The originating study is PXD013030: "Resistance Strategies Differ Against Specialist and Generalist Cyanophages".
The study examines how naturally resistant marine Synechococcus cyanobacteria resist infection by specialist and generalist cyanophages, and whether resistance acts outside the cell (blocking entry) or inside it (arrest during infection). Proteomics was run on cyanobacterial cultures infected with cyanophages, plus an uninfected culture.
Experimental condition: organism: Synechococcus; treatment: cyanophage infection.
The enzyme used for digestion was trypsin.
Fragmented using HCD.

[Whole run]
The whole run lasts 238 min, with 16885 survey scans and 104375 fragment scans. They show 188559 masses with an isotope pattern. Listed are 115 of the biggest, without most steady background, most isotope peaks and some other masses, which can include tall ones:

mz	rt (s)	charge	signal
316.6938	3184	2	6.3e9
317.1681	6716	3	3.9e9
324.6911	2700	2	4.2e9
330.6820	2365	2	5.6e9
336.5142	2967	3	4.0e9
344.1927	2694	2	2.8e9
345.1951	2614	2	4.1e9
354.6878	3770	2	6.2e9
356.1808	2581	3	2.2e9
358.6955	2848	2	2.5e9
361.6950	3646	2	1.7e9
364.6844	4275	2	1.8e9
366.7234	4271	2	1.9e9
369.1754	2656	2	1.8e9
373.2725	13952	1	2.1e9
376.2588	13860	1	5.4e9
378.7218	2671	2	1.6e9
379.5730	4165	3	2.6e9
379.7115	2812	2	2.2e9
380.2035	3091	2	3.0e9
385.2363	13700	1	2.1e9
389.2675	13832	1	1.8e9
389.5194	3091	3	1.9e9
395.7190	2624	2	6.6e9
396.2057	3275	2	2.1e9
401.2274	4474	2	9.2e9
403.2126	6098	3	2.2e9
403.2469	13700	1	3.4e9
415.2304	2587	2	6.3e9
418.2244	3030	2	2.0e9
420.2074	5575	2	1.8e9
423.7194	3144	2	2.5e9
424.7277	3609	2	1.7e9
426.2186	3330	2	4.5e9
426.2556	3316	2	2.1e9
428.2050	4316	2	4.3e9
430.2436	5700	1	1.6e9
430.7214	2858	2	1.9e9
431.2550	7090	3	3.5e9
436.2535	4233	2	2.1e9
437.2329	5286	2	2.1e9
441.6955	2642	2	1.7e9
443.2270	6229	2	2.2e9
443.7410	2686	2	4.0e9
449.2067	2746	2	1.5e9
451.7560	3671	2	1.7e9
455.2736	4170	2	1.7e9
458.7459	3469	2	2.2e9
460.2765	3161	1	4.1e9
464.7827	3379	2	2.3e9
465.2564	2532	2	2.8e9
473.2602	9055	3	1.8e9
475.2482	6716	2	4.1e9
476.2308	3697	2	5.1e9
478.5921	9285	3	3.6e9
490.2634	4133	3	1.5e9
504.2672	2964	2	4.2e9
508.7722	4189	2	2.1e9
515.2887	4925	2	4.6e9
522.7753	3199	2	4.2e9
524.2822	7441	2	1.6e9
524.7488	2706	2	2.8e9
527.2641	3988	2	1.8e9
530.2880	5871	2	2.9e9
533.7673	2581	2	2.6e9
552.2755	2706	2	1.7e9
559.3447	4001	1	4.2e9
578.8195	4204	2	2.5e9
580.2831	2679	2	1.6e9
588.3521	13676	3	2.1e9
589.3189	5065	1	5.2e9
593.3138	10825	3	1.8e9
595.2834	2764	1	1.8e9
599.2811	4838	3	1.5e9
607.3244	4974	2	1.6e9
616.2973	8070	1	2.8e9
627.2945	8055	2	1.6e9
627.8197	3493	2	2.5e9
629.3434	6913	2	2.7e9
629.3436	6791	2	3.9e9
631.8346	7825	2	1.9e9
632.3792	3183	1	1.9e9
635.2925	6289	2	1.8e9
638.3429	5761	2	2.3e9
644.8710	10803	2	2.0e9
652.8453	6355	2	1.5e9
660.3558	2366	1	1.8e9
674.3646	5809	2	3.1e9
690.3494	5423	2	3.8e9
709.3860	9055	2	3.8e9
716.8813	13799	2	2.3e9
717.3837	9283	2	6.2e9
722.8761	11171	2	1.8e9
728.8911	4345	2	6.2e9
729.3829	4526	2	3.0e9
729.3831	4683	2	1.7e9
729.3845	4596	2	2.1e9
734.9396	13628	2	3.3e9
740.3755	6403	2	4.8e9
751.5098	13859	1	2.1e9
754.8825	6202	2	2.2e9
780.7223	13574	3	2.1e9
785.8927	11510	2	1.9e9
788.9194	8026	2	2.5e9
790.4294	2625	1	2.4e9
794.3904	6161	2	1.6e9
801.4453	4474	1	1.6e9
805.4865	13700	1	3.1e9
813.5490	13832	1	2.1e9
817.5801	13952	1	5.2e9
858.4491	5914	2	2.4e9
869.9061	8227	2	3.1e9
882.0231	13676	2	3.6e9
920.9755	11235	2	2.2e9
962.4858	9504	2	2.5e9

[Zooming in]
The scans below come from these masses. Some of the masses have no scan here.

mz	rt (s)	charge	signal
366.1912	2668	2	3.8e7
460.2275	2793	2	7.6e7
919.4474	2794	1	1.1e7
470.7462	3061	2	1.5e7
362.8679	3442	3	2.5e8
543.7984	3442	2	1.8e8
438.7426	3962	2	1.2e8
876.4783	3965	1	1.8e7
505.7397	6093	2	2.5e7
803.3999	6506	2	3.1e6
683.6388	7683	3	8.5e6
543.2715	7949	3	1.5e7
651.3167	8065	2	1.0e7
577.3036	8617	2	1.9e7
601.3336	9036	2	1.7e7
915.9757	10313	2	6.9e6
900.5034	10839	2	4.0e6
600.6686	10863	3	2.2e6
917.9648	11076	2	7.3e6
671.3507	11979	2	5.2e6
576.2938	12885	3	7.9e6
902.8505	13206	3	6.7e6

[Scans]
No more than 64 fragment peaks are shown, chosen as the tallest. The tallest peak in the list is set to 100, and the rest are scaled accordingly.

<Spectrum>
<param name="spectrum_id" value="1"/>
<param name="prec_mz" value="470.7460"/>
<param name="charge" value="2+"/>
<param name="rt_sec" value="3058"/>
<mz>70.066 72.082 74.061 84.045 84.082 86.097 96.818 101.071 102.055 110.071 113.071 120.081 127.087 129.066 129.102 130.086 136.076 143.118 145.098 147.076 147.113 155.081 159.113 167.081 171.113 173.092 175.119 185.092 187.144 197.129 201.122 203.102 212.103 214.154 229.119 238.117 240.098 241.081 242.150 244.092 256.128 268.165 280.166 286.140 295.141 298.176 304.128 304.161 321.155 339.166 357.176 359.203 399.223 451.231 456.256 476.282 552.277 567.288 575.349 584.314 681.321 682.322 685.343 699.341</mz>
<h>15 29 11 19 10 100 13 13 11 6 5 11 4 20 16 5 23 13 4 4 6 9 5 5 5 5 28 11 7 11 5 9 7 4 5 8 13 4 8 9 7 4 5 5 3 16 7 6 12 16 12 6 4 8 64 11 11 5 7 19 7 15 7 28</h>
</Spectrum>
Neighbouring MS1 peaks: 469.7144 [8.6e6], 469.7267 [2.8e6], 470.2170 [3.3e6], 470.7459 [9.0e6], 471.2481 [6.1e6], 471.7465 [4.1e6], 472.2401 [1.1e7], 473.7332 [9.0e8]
Proposed peptide: AGIDQPPSR (confidence 99%)
Fragment assignments: y(1) 175.12, y(3) 359.20, y(4) 456.26, y(5) 584.31, y(6) 699.34, b(2) 129.07, b(3) 242.15, b(4) 357.18, y(5)-NH3 567.29, b(4)-H2O 339.17, a(2) 101.07, a(3) 214.15, GI-CO internal 143.12, PS-H2O internal 167.08, GI internal 171.11, PS internal 185.09, ID-CO internal 201.12, ID internal 229.12, DQ internal 244.09, GID internal 286.14, P immonium 70.07, Q-NH3 immonium 84.05, L/I immonium 86.10

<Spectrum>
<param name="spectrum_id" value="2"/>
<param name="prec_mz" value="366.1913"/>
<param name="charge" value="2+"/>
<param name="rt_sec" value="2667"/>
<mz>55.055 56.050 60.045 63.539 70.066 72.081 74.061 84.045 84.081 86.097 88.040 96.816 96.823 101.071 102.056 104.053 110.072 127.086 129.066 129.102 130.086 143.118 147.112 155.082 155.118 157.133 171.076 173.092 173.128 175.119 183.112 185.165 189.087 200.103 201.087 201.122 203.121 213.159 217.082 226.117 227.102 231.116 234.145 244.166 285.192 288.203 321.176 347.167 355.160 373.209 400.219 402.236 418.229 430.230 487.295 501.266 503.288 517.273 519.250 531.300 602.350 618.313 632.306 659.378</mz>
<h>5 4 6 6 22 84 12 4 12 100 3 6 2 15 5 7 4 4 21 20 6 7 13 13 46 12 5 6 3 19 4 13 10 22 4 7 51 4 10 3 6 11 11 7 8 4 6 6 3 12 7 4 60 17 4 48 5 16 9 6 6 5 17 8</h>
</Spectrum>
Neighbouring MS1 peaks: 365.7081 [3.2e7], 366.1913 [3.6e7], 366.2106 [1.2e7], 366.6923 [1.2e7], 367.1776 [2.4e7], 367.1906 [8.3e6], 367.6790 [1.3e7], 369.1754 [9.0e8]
Proposed peptide: VMAGPEK (confidence 85%) or something unlisted (confidence 15%)
Fragment assignments: y(1) 147.11, y(3) 373.21, y(4) 430.23, y(5) 501.27, y(6) 632.31, b(2) 231.12, y(1)-H2O 129.10, y(1)-NH3 130.09, a(2) 203.12, AGP internal 226.12, AGPE internal 355.16, P immonium 70.07, V immonium 72.08, E-H2O immonium 84.05, K-NH3 immonium 84.08, E immonium 102.06, M immonium 104.05
Looks chimeric with: AGAIPSSK (2+), giving b(2) 129.07, b(3) 200.10, y(2) 234.15, y(3) 321.18, y(4) 418.23, y(6) 602.35

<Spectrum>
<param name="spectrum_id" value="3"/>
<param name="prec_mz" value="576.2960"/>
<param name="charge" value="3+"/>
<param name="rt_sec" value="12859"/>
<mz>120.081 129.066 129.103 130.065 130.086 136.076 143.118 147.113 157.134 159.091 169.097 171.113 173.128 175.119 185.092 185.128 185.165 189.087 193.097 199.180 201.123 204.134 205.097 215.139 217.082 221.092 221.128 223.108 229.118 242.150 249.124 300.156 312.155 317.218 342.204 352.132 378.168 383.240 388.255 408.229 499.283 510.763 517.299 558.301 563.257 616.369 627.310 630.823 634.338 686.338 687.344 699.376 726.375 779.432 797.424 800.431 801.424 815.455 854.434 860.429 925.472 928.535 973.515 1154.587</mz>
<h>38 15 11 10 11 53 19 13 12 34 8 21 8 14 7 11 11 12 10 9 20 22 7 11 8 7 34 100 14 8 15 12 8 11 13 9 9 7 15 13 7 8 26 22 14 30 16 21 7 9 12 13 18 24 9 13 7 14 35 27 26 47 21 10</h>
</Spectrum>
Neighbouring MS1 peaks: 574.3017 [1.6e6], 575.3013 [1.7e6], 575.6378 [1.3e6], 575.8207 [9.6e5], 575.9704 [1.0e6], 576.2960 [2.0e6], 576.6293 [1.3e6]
Proposed peptide: GYMLPPGLSFVAMGER with an M+2 precursor (confidence 35%) or something unlisted (confidence 65%)
Fragment assignments: y(1) 175.12, y(5) 563.26, y(12)++ 630.82, b(2) 221.09, b(3) 352.13, a(2) 193.10, F immonium 120.08, Y immonium 136.08

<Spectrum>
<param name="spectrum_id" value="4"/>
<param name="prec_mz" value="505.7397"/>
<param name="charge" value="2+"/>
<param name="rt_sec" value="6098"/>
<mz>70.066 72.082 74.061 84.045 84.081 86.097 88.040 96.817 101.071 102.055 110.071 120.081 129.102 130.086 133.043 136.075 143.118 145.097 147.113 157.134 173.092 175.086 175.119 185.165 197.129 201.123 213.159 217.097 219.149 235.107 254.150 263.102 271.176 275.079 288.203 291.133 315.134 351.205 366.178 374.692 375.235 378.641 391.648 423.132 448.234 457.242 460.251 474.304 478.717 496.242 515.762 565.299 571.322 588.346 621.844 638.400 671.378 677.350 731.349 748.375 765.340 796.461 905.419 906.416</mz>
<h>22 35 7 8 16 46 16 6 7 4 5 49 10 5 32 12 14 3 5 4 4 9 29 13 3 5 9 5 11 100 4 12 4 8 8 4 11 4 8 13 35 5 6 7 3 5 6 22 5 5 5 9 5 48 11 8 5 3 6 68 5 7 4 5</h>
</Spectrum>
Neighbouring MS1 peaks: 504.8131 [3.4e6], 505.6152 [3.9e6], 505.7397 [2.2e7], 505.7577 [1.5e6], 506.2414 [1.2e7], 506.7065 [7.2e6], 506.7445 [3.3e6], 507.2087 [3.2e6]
Proposed peptide: DFC[Carbamidomethyl]NVSLR (confidence 99%)
Fragment assignments: y(1) 175.12, y(2) 288.20, y(3) 375.24, y(4) 474.30, y(5) 588.35, y(6) 748.38, y(6)++ 374.69, b(2) 263.10, b(3) 423.13, y(2)-NH3 271.18, y(5)-NH3 571.32, y(6)-NH3 731.35, y(6)-NH3++ 366.18, a(1) 88.04, a(2) 235.11, SL internal 201.12, C[Carbamidomethyl]N internal 275.08, V immonium 72.08, L/I immonium 86.10, F immonium 120.08, C(cam) immonium 133.04

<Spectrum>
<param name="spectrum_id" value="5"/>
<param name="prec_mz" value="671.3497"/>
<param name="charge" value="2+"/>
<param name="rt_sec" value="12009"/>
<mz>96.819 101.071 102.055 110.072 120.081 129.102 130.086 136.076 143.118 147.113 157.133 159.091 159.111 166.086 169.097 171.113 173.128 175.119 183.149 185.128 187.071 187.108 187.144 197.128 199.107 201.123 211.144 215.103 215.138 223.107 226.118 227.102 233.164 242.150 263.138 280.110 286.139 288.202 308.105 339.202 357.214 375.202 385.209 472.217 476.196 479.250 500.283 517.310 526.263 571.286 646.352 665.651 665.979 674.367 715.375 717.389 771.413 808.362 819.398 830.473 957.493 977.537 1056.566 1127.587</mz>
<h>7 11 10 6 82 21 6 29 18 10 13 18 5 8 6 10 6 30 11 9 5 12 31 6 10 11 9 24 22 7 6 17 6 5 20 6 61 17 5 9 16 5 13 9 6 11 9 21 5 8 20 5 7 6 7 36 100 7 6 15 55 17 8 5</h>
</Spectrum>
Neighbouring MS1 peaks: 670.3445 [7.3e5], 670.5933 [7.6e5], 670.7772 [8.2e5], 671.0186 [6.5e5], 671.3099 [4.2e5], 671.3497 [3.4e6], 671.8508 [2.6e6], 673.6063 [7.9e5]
Proposed peptide: VDAVWPWLAER (confidence 99%)
Fragment assignments: y(1) 175.12, y(3) 375.20, y(5) 674.37, y(6) 771.41, y(7) 957.49, y(7)++ 479.25, y(8) 1056.57, y(9) 1127.59, b(2) 215.10, b(3) 286.14, b(4) 385.21, b(5) 571.29, a(2) 187.11, a(4) 357.21, DAVW internal 472.22, E immonium 102.06, W immonium 159.09

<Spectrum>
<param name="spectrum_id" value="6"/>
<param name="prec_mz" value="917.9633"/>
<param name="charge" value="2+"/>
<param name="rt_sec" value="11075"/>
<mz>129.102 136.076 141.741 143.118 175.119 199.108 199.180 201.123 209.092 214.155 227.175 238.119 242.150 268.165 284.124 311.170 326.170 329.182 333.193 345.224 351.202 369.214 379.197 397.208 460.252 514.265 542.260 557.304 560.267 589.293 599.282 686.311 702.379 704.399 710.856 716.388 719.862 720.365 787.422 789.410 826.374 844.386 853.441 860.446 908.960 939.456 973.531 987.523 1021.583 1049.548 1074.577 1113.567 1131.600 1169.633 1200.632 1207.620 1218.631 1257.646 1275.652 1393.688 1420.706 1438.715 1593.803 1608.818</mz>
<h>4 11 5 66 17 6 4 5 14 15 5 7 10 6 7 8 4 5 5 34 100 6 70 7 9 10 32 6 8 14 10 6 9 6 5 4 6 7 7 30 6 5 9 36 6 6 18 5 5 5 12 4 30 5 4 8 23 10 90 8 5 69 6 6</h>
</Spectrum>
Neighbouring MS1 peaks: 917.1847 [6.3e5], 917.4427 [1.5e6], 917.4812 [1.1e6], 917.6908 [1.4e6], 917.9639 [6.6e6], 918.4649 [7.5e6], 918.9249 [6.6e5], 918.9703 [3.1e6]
Proposed peptide: EPGIYGSGTLASIEDGLR (confidence 99%)
Fragment assignments: y(1) 175.12, y(3) 345.22, y(4) 460.25, y(5) 589.29, y(6) 702.38, y(7) 789.41, y(8) 860.45, y(9) 973.53, y(10) 1074.58, y(11) 1131.60, y(12) 1218.63, y(13) 1275.65, y(14) 1438.72, y(14)++ 719.86, y(16) 1608.82, y(17)++ 853.44, b(3) 284.12, b(4) 397.21, b(5) 560.27, y(11)-H2O++ 557.30, y(13)-H2O 1257.65, y(14)-H2O 1420.71, y(14)-H2O++ 710.86, b(2)-H2O 209.09, b(4)-H2O 379.20, b(5)-H2O 542.26, b(6)-H2O 599.28, b(7)-H2O 686.31, b(9)-H2O 844.39, a(2) 199.11, a(4) 369.21, precursor-H2O++ 908.96, SI internal 201.12, PGI internal 268.17, Y immonium 136.08, y(14)++ 13C 720.37

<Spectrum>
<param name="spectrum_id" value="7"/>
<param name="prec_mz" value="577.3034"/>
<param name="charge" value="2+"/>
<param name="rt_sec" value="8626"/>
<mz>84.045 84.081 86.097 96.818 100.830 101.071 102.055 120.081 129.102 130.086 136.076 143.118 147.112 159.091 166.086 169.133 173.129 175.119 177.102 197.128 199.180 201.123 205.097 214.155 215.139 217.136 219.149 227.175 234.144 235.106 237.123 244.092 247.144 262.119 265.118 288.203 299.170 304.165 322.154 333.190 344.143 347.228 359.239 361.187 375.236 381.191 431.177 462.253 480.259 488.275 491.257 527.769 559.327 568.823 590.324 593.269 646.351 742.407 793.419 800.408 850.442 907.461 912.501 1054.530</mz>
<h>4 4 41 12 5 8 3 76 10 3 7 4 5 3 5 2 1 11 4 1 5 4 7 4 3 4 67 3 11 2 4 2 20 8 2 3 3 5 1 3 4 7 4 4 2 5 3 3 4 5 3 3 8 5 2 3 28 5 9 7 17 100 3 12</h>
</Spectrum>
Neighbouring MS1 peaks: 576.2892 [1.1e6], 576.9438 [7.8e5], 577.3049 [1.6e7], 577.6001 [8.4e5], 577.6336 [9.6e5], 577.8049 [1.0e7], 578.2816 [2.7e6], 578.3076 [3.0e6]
Proposed peptide: VFGGFSAEALR (confidence 99%)
Fragment assignments: y(1) 175.12, y(2) 288.20, y(3) 359.24, y(6) 646.35, y(7) 793.42, y(8) 850.44, y(9) 907.46, y(10) 1054.53, y(10)++ 527.77, b(2) 247.14, b(3) 304.17, b(4) 361.19, a(2) 219.15, a(4) 333.19, FG-CO internal 177.10, FG internal 205.10, FS internal 235.11, FGG internal 262.12, E-H2O immonium 84.05, L/I immonium 86.10, E immonium 102.06, F immonium 120.08

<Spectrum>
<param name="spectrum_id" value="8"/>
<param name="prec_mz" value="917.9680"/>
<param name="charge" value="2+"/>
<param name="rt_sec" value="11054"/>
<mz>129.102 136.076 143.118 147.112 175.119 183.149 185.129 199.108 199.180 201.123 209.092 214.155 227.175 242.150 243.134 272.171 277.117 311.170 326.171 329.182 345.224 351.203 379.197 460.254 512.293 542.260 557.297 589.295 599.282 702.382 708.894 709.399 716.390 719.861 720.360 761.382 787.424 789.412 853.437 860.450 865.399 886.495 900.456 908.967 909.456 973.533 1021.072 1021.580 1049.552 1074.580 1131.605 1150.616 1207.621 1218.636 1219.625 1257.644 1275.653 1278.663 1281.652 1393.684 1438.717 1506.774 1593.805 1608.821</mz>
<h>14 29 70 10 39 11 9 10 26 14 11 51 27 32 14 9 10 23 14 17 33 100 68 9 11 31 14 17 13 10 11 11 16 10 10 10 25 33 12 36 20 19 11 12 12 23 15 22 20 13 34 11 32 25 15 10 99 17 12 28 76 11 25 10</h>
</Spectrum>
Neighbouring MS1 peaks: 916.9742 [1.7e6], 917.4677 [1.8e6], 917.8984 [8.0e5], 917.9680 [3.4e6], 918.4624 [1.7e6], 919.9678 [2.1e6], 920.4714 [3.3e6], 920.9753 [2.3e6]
The same precursor as scan 6 and at about the same time. Recurring here: that scan's y(10), y(11), y(12), y(13), y(14), y(14)++, y(16) and y(17)++.
Proposed peptide: EPGIYGSGTLASIEDGLR (confidence 90%)
Fragment assignments: y(1) 175.12, y(3) 345.22, y(4) 460.25, y(5) 589.30, y(6) 702.38, y(7) 789.41, y(8) 860.45, y(9) 973.53, y(10) 1074.58, y(11) 1131.61, y(12) 1218.64, y(13) 1275.65, y(14) 1438.72, y(14)++ 719.86, y(16) 1608.82, y(17)++ 853.44, y(11)-H2O++ 557.30, y(13)-H2O 1257.64, b(2)-H2O 209.09, b(4)-H2O 379.20, b(5)-H2O 542.26, b(6)-H2O 599.28, a(2) 199.11, precursor-H2O++ 908.97, precursor-NH3++ 909.46, LA internal 185.13, SI internal 201.12, IE internal 243.13, Y immonium 136.08, y(14)++ 13C 720.36

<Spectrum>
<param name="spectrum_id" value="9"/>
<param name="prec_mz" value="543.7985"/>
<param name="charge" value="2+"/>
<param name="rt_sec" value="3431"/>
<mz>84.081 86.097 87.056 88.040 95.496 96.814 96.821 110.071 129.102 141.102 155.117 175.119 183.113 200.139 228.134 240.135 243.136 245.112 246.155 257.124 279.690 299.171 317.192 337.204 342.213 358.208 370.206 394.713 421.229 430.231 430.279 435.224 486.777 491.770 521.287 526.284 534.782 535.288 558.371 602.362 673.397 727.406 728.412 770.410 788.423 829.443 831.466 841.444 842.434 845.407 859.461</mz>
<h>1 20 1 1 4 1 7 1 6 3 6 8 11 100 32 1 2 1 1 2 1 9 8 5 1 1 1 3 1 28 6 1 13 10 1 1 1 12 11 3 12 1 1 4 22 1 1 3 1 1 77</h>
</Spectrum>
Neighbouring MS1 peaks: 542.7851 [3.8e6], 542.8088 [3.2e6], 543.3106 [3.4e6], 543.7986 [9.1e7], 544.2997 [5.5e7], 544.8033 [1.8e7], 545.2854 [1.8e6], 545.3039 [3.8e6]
Proposed peptide: NIADDKIAAR (confidence 99%)
Fragment assignments: y(1) 175.12, y(2) 246.16, y(3) 317.19, y(4) 430.28, y(5) 558.37, y(5)++ 279.69, y(6) 673.40, y(6)++ 337.20, y(7) 788.42, y(7)++ 394.71, y(8) 859.46, y(8)++ 430.23, y(9)++ 486.78, b(2) 228.13, b(3) 299.17, b(7) 770.41, b(8) 841.44, b(8)++ 421.23, y(8)-NH3 842.43, a(1) 87.06, a(2) 200.14, precursor-NH3++ 535.29, K-NH3 immonium 84.08, L/I immonium 86.10, D immonium 88.04

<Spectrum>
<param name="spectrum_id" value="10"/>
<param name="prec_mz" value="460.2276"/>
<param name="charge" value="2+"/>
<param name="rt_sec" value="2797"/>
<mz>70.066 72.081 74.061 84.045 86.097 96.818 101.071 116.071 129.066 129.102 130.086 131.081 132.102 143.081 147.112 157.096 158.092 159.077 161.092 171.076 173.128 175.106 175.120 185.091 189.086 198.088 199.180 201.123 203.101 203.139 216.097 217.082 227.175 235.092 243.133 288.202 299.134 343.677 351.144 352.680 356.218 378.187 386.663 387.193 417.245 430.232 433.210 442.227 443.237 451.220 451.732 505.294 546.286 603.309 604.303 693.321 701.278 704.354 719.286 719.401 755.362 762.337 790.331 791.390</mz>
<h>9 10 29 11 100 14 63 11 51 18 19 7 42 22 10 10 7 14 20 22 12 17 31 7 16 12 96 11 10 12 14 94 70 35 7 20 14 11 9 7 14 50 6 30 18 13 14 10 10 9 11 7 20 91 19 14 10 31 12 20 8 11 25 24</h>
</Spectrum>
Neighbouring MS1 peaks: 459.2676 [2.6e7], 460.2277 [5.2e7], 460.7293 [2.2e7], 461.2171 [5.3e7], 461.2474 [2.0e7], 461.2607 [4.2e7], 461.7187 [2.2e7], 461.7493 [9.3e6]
Proposed peptide: GASTGEELR (confidence 99%)
Fragment assignments: y(1) 175.12, y(2) 288.20, y(3) 417.25, y(4) 546.29, y(5) 603.31, y(6) 704.35, y(6)++ 352.68, y(7) 791.39, b(2) 129.07, b(3) 216.10, y(1)-NH3 158.09, y(6)-H2O++ 343.68, y(7)-H2O++ 387.19, b(3)-H2O 198.09, b(4)-H2O 299.13, a(2) 101.07, precursor-H2O++ 451.22, T immonium 74.06, E-H2O immonium 84.05, L/I immonium 86.10

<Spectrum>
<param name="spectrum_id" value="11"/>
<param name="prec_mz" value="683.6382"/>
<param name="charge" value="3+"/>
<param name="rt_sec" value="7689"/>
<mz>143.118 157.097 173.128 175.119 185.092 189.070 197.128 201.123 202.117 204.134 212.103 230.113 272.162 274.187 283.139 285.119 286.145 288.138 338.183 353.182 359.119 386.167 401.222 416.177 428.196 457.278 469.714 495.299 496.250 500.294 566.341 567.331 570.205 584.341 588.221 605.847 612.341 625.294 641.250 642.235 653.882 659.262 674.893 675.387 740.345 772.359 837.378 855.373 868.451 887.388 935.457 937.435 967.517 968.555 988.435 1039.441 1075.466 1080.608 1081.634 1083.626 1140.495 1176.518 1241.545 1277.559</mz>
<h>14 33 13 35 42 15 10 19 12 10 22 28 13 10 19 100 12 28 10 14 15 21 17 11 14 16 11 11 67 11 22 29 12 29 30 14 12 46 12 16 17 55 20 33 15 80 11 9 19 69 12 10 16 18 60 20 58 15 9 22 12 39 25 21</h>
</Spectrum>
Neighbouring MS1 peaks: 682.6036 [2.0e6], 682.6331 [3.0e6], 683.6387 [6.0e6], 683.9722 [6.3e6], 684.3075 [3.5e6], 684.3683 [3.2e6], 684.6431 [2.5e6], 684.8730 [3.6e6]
Proposed peptide: [Carbamidomethyl]-ATADGDALTTSTDFEGTYR (confidence 65%) or something unlisted (confidence 35%)
Fragment assignments: y(1) 175.12, y(2) 338.18, y(4) 496.25, y(5) 625.29, y(7) 887.39, y(8) 988.44, y(9) 1075.47, y(10) 1176.52, b(2) 230.11, b(4) 416.18, b(6) 588.22, b(7) 659.26, b(2)-H2O 212.10, b(3)-H2O 283.14, b(7)-H2O 641.25, a(2) 202.12, ADGD internal 359.12

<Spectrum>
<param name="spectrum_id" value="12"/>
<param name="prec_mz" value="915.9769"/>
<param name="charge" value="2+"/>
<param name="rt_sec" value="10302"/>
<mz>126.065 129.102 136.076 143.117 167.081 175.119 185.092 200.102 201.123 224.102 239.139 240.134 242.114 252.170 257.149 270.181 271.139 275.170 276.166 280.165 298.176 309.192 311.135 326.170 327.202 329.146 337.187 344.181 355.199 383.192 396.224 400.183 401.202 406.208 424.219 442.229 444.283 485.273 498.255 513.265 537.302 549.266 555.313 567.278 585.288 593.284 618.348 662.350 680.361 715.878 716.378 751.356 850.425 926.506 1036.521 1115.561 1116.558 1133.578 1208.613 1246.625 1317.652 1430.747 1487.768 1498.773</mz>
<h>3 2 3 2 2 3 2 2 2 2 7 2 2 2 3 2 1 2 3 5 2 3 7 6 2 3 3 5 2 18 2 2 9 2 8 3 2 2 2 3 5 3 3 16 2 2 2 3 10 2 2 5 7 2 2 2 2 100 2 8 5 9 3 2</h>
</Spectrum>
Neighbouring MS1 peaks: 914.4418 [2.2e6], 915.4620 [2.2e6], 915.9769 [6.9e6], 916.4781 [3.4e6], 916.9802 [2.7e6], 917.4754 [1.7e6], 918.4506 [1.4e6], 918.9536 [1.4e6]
Proposed peptide: [Acetyl]-TLSGPSIPSVVASSTETR (confidence 99%)
Fragment assignments: y(1) 175.12, y(2) 276.17, y(5) 593.28, y(7) 751.36, y(8) 850.43, y(10) 1036.52, y(11) 1133.58, y(14) 1430.75, y(14)++ 715.88, y(15) 1487.77, b(2) 257.15, b(3) 344.18, b(4) 401.20, b(5) 498.26, b(6) 585.29, y(11)-H2O 1115.56, y(11)-NH3 1116.56, b(2)-H2O 239.14, b(3)-H2O 326.17, b(4)-H2O 383.19, b(6)-H2O 567.28, b(7)-H2O 680.36, PS-H2O internal 167.08, PS internal 185.09, LS internal 201.12, SGP-H2O internal 224.10, SGP internal 242.11, VVA internal 270.18, PSI-H2O internal 280.17, PSI internal 298.18, SGPS internal 329.15, LSGP internal 355.20, y(14)++ 13C 716.38

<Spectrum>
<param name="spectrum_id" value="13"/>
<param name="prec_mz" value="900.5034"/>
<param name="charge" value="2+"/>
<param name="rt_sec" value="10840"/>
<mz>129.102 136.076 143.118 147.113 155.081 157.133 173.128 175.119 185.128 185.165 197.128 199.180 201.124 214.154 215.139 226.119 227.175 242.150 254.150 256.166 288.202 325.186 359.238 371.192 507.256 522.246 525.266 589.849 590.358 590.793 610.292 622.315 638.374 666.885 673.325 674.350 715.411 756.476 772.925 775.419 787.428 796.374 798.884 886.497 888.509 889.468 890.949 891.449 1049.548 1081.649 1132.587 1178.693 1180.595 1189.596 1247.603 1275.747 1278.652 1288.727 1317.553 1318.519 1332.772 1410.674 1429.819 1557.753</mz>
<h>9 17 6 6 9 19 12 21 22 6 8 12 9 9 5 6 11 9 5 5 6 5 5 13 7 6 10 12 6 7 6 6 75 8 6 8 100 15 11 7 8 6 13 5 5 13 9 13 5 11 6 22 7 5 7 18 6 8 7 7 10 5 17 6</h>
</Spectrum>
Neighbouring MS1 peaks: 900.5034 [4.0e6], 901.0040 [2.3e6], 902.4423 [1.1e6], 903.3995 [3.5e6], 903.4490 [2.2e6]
Proposed peptide: ALADPGPPPLDGAGLVALR (confidence 99%)
Fragment assignments: y(1) 175.12, y(2) 288.20, y(3) 359.24, y(8) 756.48, y(11) 1081.65, y(12) 1178.69, y(12)++ 589.85, y(13) 1275.75, y(13)++ 638.37, y(14) 1332.77, y(14)++ 666.89, y(15) 1429.82, y(15)++ 715.41, y(16)++ 772.93, b(2) 185.13, b(3) 256.17, b(4) 371.19, b(6) 525.27, b(7) 622.32, b(6)-H2O 507.26, a(2) 157.13, PG internal 155.08, AGL internal 242.15

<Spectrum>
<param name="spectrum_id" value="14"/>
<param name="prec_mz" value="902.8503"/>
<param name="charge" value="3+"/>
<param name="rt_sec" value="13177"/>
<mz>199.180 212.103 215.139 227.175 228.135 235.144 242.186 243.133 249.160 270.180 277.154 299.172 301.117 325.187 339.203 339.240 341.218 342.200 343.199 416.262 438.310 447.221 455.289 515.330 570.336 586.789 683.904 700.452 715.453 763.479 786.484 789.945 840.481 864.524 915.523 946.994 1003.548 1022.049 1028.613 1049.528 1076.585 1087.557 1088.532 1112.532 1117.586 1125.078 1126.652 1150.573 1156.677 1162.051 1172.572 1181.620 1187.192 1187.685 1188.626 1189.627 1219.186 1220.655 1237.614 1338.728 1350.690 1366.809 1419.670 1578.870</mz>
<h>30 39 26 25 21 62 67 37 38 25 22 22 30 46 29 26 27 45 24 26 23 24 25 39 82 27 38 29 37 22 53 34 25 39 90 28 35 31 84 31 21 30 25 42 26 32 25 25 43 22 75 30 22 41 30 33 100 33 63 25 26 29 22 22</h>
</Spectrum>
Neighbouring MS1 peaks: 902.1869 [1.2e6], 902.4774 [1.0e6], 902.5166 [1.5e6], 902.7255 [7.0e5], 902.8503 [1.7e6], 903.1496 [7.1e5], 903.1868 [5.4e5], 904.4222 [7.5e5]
Proposed peptide: none found
Seems to contain ions of: YVPLKVPEVTPDPLQLEATVVLQR (3+), giving y(3) 416.26, y(4) 515.33, y(7) 786.48, y(8) 915.52, y(9) 1028.61, b(10) 1126.65, b(12) 1338.73, y(12) 1366.81

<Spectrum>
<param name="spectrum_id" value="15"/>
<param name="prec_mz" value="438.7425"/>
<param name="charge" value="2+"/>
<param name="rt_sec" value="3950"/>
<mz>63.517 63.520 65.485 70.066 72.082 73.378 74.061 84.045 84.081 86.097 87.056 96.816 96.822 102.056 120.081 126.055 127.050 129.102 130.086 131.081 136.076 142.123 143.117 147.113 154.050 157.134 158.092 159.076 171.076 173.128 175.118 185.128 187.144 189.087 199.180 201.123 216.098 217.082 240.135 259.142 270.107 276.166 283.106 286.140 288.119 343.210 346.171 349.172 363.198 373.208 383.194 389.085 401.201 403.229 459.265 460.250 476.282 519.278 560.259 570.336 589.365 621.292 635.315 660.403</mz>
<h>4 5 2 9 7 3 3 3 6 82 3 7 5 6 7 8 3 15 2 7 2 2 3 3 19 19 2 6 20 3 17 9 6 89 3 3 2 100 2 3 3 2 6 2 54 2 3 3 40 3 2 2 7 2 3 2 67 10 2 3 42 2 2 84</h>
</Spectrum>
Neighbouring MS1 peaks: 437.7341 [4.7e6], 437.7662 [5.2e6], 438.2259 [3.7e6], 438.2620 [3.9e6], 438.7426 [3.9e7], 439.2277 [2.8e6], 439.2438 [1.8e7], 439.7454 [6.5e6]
Proposed peptide: SEALLSTR (confidence 99%)
Fragment assignments: y(1) 175.12, y(2) 276.17, y(3) 363.20, y(4) 476.28, y(5) 589.37, y(6) 660.40, b(2) 217.08, b(3) 288.12, b(4) 401.20, y(1)-NH3 158.09, y(2)-NH3 259.14, y(3)-NH3 346.17, b(3)-H2O 270.11, b(4)-H2O 383.19, a(2) 189.09, a(4) 373.21, AL-CO internal 157.13, LS-CO internal 173.13, AL internal 185.13, LS internal 201.12, T immonium 74.06, E-H2O immonium 84.05, L/I immonium 86.10, E immonium 102.06

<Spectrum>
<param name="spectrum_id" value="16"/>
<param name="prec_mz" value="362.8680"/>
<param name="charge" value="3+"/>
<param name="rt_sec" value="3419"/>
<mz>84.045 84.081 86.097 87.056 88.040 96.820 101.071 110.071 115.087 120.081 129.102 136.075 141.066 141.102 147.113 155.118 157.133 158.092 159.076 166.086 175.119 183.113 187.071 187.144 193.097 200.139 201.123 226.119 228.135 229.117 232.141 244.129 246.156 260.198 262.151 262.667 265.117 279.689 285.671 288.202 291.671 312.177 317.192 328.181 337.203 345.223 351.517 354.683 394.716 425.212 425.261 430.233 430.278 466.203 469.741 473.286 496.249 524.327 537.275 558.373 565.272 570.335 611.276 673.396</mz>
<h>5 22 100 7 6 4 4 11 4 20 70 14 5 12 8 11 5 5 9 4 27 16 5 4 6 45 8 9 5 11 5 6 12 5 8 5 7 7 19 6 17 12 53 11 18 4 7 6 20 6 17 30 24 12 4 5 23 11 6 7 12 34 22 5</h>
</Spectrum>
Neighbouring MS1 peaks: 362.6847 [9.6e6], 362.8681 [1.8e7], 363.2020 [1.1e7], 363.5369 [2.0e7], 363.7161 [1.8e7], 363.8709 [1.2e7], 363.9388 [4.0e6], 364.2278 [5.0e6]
Same neutral mass as scan 9, in a different charge state and at about the same time. Shared peaks include scan 9's y(3), y(4), y(5), y(5)++, y(6), y(6)++, y(7)++ and y(8)++.
Proposed peptide: NIADDKIAAR (confidence 99%)
Fragment assignments: y(1) 175.12, y(2) 246.16, y(3) 317.19, y(4) 430.28, y(5) 558.37, y(5)++ 279.69, y(6) 673.40, y(6)++ 337.20, y(7)++ 394.72, y(8)++ 430.23, b(2) 228.14, y(1)-NH3 158.09, a(1) 87.06, a(2) 200.14, AD-CO internal 159.08, AD internal 187.07, DK internal 244.13, K-NH3 immonium 84.08, L/I immonium 86.10, D immonium 88.04

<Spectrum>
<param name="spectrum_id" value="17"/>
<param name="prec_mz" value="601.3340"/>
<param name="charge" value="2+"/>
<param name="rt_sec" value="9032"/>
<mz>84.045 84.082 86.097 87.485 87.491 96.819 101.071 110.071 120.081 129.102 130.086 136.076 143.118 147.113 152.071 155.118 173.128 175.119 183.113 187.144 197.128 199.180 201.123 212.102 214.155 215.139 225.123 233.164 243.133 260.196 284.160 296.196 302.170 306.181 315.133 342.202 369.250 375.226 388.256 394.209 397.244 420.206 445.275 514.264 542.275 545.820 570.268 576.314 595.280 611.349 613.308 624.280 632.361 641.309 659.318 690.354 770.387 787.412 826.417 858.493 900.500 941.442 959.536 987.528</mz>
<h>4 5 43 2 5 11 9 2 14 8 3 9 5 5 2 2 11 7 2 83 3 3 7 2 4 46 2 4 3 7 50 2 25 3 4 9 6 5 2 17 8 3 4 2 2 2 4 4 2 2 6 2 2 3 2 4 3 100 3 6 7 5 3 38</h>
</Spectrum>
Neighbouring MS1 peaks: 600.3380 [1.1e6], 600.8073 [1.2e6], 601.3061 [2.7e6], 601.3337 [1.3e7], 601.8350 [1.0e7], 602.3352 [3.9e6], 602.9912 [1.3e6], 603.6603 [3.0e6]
Proposed peptide: TLSIPNMGGLAK (confidence 99%)
Fragment assignments: y(1) 147.11, y(4) 388.26, y(5) 445.28, y(6) 576.31, y(7) 690.35, y(8) 787.41, y(8)++ 394.21, y(9) 900.50, y(10) 987.53, b(2) 215.14, b(3) 302.17, y(1)-H2O 129.10, y(1)-NH3 130.09, y(2)-NH3 201.12, y(8)-NH3 770.39, b(2)-H2O 197.13, b(3)-H2O 284.16, b(4)-H2O 397.24, a(2) 187.14, PN internal 212.10, PNMGGL internal 570.27, K-NH3 immonium 84.08, L/I immonium 86.10

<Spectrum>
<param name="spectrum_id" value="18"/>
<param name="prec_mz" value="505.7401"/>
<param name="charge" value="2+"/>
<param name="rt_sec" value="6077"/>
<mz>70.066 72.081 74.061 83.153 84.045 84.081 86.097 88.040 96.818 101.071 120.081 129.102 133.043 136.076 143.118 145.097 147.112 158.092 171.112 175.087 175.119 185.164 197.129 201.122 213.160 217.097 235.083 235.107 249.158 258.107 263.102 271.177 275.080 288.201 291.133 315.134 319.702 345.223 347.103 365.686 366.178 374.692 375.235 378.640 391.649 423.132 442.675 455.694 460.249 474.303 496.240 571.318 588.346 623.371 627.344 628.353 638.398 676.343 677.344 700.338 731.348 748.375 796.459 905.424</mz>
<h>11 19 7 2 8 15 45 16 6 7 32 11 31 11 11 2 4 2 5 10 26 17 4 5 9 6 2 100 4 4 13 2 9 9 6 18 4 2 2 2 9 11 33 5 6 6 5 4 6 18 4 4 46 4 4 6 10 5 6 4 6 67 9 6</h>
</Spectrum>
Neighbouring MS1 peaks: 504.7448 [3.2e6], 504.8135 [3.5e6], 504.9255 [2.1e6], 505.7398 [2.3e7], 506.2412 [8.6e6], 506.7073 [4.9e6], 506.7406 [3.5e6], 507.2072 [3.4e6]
Same precursor as scan 4 and at about the same time. Recurring here: that scan's b(3), y(1), y(2), y(3), y(4), y(5), y(6) and y(6)++.
Proposed peptide: DFC[Carbamidomethyl]NVSLR (confidence 99%)
Fragment assignments: y(1) 175.12, y(2) 288.20, y(3) 375.24, y(4) 474.30, y(5) 588.35, y(6) 748.38, y(6)++ 374.69, b(2) 263.10, b(3) 423.13, y(1)-NH3 158.09, y(2)-NH3 271.18, y(5)-NH3 571.32, y(6)-NH3 731.35, y(6)-H2O++ 365.69, y(6)-NH3++ 366.18, a(1) 88.04, a(2) 235.11, SL internal 201.12, C[Carbamidomethyl]N internal 275.08, V immonium 72.08, L/I immonium 86.10, F immonium 120.08, C(cam) immonium 133.04

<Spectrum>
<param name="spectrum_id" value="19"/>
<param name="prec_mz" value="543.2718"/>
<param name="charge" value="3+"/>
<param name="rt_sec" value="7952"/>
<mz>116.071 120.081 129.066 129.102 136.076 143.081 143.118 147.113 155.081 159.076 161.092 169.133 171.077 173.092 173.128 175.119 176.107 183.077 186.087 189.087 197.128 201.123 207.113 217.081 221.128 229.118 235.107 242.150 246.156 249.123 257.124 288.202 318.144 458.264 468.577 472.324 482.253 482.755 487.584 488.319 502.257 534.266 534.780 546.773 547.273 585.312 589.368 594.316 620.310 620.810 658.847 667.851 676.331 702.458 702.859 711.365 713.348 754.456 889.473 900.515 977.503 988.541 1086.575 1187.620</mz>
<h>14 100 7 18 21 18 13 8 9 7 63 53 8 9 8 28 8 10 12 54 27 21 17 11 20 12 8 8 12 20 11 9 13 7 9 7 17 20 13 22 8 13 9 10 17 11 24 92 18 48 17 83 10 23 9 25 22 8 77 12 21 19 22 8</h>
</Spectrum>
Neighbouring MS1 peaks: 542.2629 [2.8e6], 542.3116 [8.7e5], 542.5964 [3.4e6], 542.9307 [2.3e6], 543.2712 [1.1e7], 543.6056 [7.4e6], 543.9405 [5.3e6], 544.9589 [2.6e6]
Proposed peptide: none found

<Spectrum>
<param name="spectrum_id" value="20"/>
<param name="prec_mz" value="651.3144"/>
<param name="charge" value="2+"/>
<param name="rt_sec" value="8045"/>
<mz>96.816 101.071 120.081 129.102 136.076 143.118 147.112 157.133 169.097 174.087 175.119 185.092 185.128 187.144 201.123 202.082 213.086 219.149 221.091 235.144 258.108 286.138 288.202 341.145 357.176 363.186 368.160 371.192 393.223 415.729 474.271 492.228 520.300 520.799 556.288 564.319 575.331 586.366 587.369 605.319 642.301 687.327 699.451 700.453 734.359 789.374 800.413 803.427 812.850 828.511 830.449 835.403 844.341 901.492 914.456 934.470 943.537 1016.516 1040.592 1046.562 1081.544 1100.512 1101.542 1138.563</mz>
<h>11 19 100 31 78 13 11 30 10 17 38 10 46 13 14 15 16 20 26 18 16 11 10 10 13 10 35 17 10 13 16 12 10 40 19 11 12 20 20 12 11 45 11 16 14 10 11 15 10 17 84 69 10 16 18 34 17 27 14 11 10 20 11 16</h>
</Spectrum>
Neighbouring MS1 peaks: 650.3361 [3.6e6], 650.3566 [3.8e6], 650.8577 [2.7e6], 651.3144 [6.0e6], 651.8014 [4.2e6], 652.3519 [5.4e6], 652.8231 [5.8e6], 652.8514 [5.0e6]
Proposed peptide: YGFVTEIETDK (confidence 99%)
Fragment assignments: y(1) 147.11, y(3) 363.19, y(4) 492.23, y(5) 605.32, y(6) 734.36, y(7) 835.40, y(8) 934.47, y(9) 1081.54, y(10) 1138.56, b(2) 221.09, b(3) 368.16, y(1)-H2O 129.10, F immonium 120.08, Y immonium 136.08

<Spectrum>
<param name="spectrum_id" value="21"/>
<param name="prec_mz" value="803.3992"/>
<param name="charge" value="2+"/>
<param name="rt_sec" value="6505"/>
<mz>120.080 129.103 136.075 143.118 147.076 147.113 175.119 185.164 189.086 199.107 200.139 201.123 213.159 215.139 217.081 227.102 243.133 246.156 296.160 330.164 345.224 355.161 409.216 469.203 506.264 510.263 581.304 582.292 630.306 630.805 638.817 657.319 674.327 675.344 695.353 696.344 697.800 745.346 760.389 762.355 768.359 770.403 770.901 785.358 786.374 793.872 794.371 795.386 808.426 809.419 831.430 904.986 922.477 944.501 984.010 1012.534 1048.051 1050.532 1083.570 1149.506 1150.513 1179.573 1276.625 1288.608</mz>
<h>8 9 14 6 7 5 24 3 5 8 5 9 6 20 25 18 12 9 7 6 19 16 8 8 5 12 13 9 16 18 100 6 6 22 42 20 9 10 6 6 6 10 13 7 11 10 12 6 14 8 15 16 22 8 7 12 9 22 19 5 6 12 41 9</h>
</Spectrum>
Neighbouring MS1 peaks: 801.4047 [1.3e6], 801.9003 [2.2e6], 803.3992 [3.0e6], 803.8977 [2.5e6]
Proposed peptide: none found

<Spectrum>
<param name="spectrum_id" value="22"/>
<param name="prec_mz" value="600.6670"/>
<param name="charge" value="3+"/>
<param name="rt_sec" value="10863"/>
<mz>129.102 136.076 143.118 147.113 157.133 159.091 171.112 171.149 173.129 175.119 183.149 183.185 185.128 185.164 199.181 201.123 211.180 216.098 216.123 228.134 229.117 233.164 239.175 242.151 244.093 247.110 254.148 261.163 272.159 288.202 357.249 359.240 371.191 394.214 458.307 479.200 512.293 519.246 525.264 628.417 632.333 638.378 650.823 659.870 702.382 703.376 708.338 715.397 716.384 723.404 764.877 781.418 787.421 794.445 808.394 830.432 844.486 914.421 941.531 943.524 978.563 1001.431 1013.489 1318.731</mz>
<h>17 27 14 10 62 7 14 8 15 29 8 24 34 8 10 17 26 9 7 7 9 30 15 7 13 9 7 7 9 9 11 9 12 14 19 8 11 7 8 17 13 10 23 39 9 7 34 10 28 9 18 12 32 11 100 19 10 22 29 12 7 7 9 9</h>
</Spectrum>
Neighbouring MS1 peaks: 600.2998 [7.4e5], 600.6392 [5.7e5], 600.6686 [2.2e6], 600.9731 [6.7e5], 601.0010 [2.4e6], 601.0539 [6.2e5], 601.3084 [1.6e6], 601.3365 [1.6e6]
The same neutral mass as scan 13, at another charge and at about the same time. The peaks in common include that scan's b(2), b(4), b(6), y(1), y(2), y(3) and y(13)++.
Proposed peptide: ALADPGPPPLDGAGLVALR (confidence 90%)
Fragment assignments: y(1) 175.12, y(2) 288.20, y(3) 359.24, y(4) 458.31, y(6) 628.42, y(13)++ 638.38, b(2) 185.13, b(4) 371.19, b(6) 525.26, a(2) 157.13

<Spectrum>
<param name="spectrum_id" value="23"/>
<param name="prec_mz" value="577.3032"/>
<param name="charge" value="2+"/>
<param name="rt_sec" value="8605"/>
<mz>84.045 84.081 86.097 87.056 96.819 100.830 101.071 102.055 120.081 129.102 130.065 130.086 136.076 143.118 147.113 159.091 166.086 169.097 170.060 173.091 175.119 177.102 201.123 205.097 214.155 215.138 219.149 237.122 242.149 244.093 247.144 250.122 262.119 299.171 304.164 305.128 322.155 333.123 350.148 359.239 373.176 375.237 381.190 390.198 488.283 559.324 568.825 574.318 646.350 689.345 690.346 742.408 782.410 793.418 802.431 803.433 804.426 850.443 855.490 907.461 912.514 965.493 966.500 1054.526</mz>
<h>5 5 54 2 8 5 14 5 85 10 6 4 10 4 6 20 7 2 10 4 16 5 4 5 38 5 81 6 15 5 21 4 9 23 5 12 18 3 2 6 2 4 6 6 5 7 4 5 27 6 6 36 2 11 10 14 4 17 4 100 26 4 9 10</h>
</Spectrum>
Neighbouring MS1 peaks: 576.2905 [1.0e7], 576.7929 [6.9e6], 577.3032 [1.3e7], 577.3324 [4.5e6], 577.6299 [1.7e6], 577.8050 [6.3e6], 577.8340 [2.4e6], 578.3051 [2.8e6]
The same precursor as scan 7 and at about the same time. Recurring here: scan 7's b(3), y(1), y(3), y(6), y(7), y(8), y(9) and y(10).
Proposed peptide: VFGGFSAEALR (confidence 99%)
Fragment assignments: y(1) 175.12, y(3) 359.24, y(4) 488.28, y(5) 559.32, y(6) 646.35, y(7) 793.42, y(8) 850.44, y(9) 907.46, y(10) 1054.53, b(2) 247.14, b(3) 304.16, a(2) 219.15, FG-CO internal 177.10, FG internal 205.10, FGG internal 262.12, E-H2O immonium 84.05, L/I immonium 86.10, E immonium 102.06, F immonium 120.08

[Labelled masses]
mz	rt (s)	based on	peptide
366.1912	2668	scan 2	VMAGPEK
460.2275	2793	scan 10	GASTGEELR
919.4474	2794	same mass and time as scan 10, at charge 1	GASTGEELR
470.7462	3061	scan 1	AGIDQPPSR
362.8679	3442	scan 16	NIADDKIAAR
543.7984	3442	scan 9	NIADDKIAAR
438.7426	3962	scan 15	SEALLSTR
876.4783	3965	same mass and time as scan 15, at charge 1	SEALLSTR
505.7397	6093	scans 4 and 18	DFC[Carbamidomethyl]NVSLR
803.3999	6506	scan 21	unassigned
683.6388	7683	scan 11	[Carbamidomethyl]-ATADGDALTTSTDFEGTYR (uncertain)
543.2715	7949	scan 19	unassigned
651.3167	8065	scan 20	YGFVTEIETDK
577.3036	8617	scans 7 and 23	VFGGFSAEALR
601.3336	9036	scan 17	TLSIPNMGGLAK
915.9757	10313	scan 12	[Acetyl]-TLSGPSIPSVVASSTETR
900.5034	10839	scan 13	ALADPGPPPLDGAGLVALR
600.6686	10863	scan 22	ALADPGPPPLDGAGLVALR
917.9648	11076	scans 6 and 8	EPGIYGSGTLASIEDGLR
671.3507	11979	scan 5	VDAVWPWLAER
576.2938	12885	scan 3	GYMLPPGLSFVAMGER with an M+2 precursor (only a guess)
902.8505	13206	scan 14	unassigned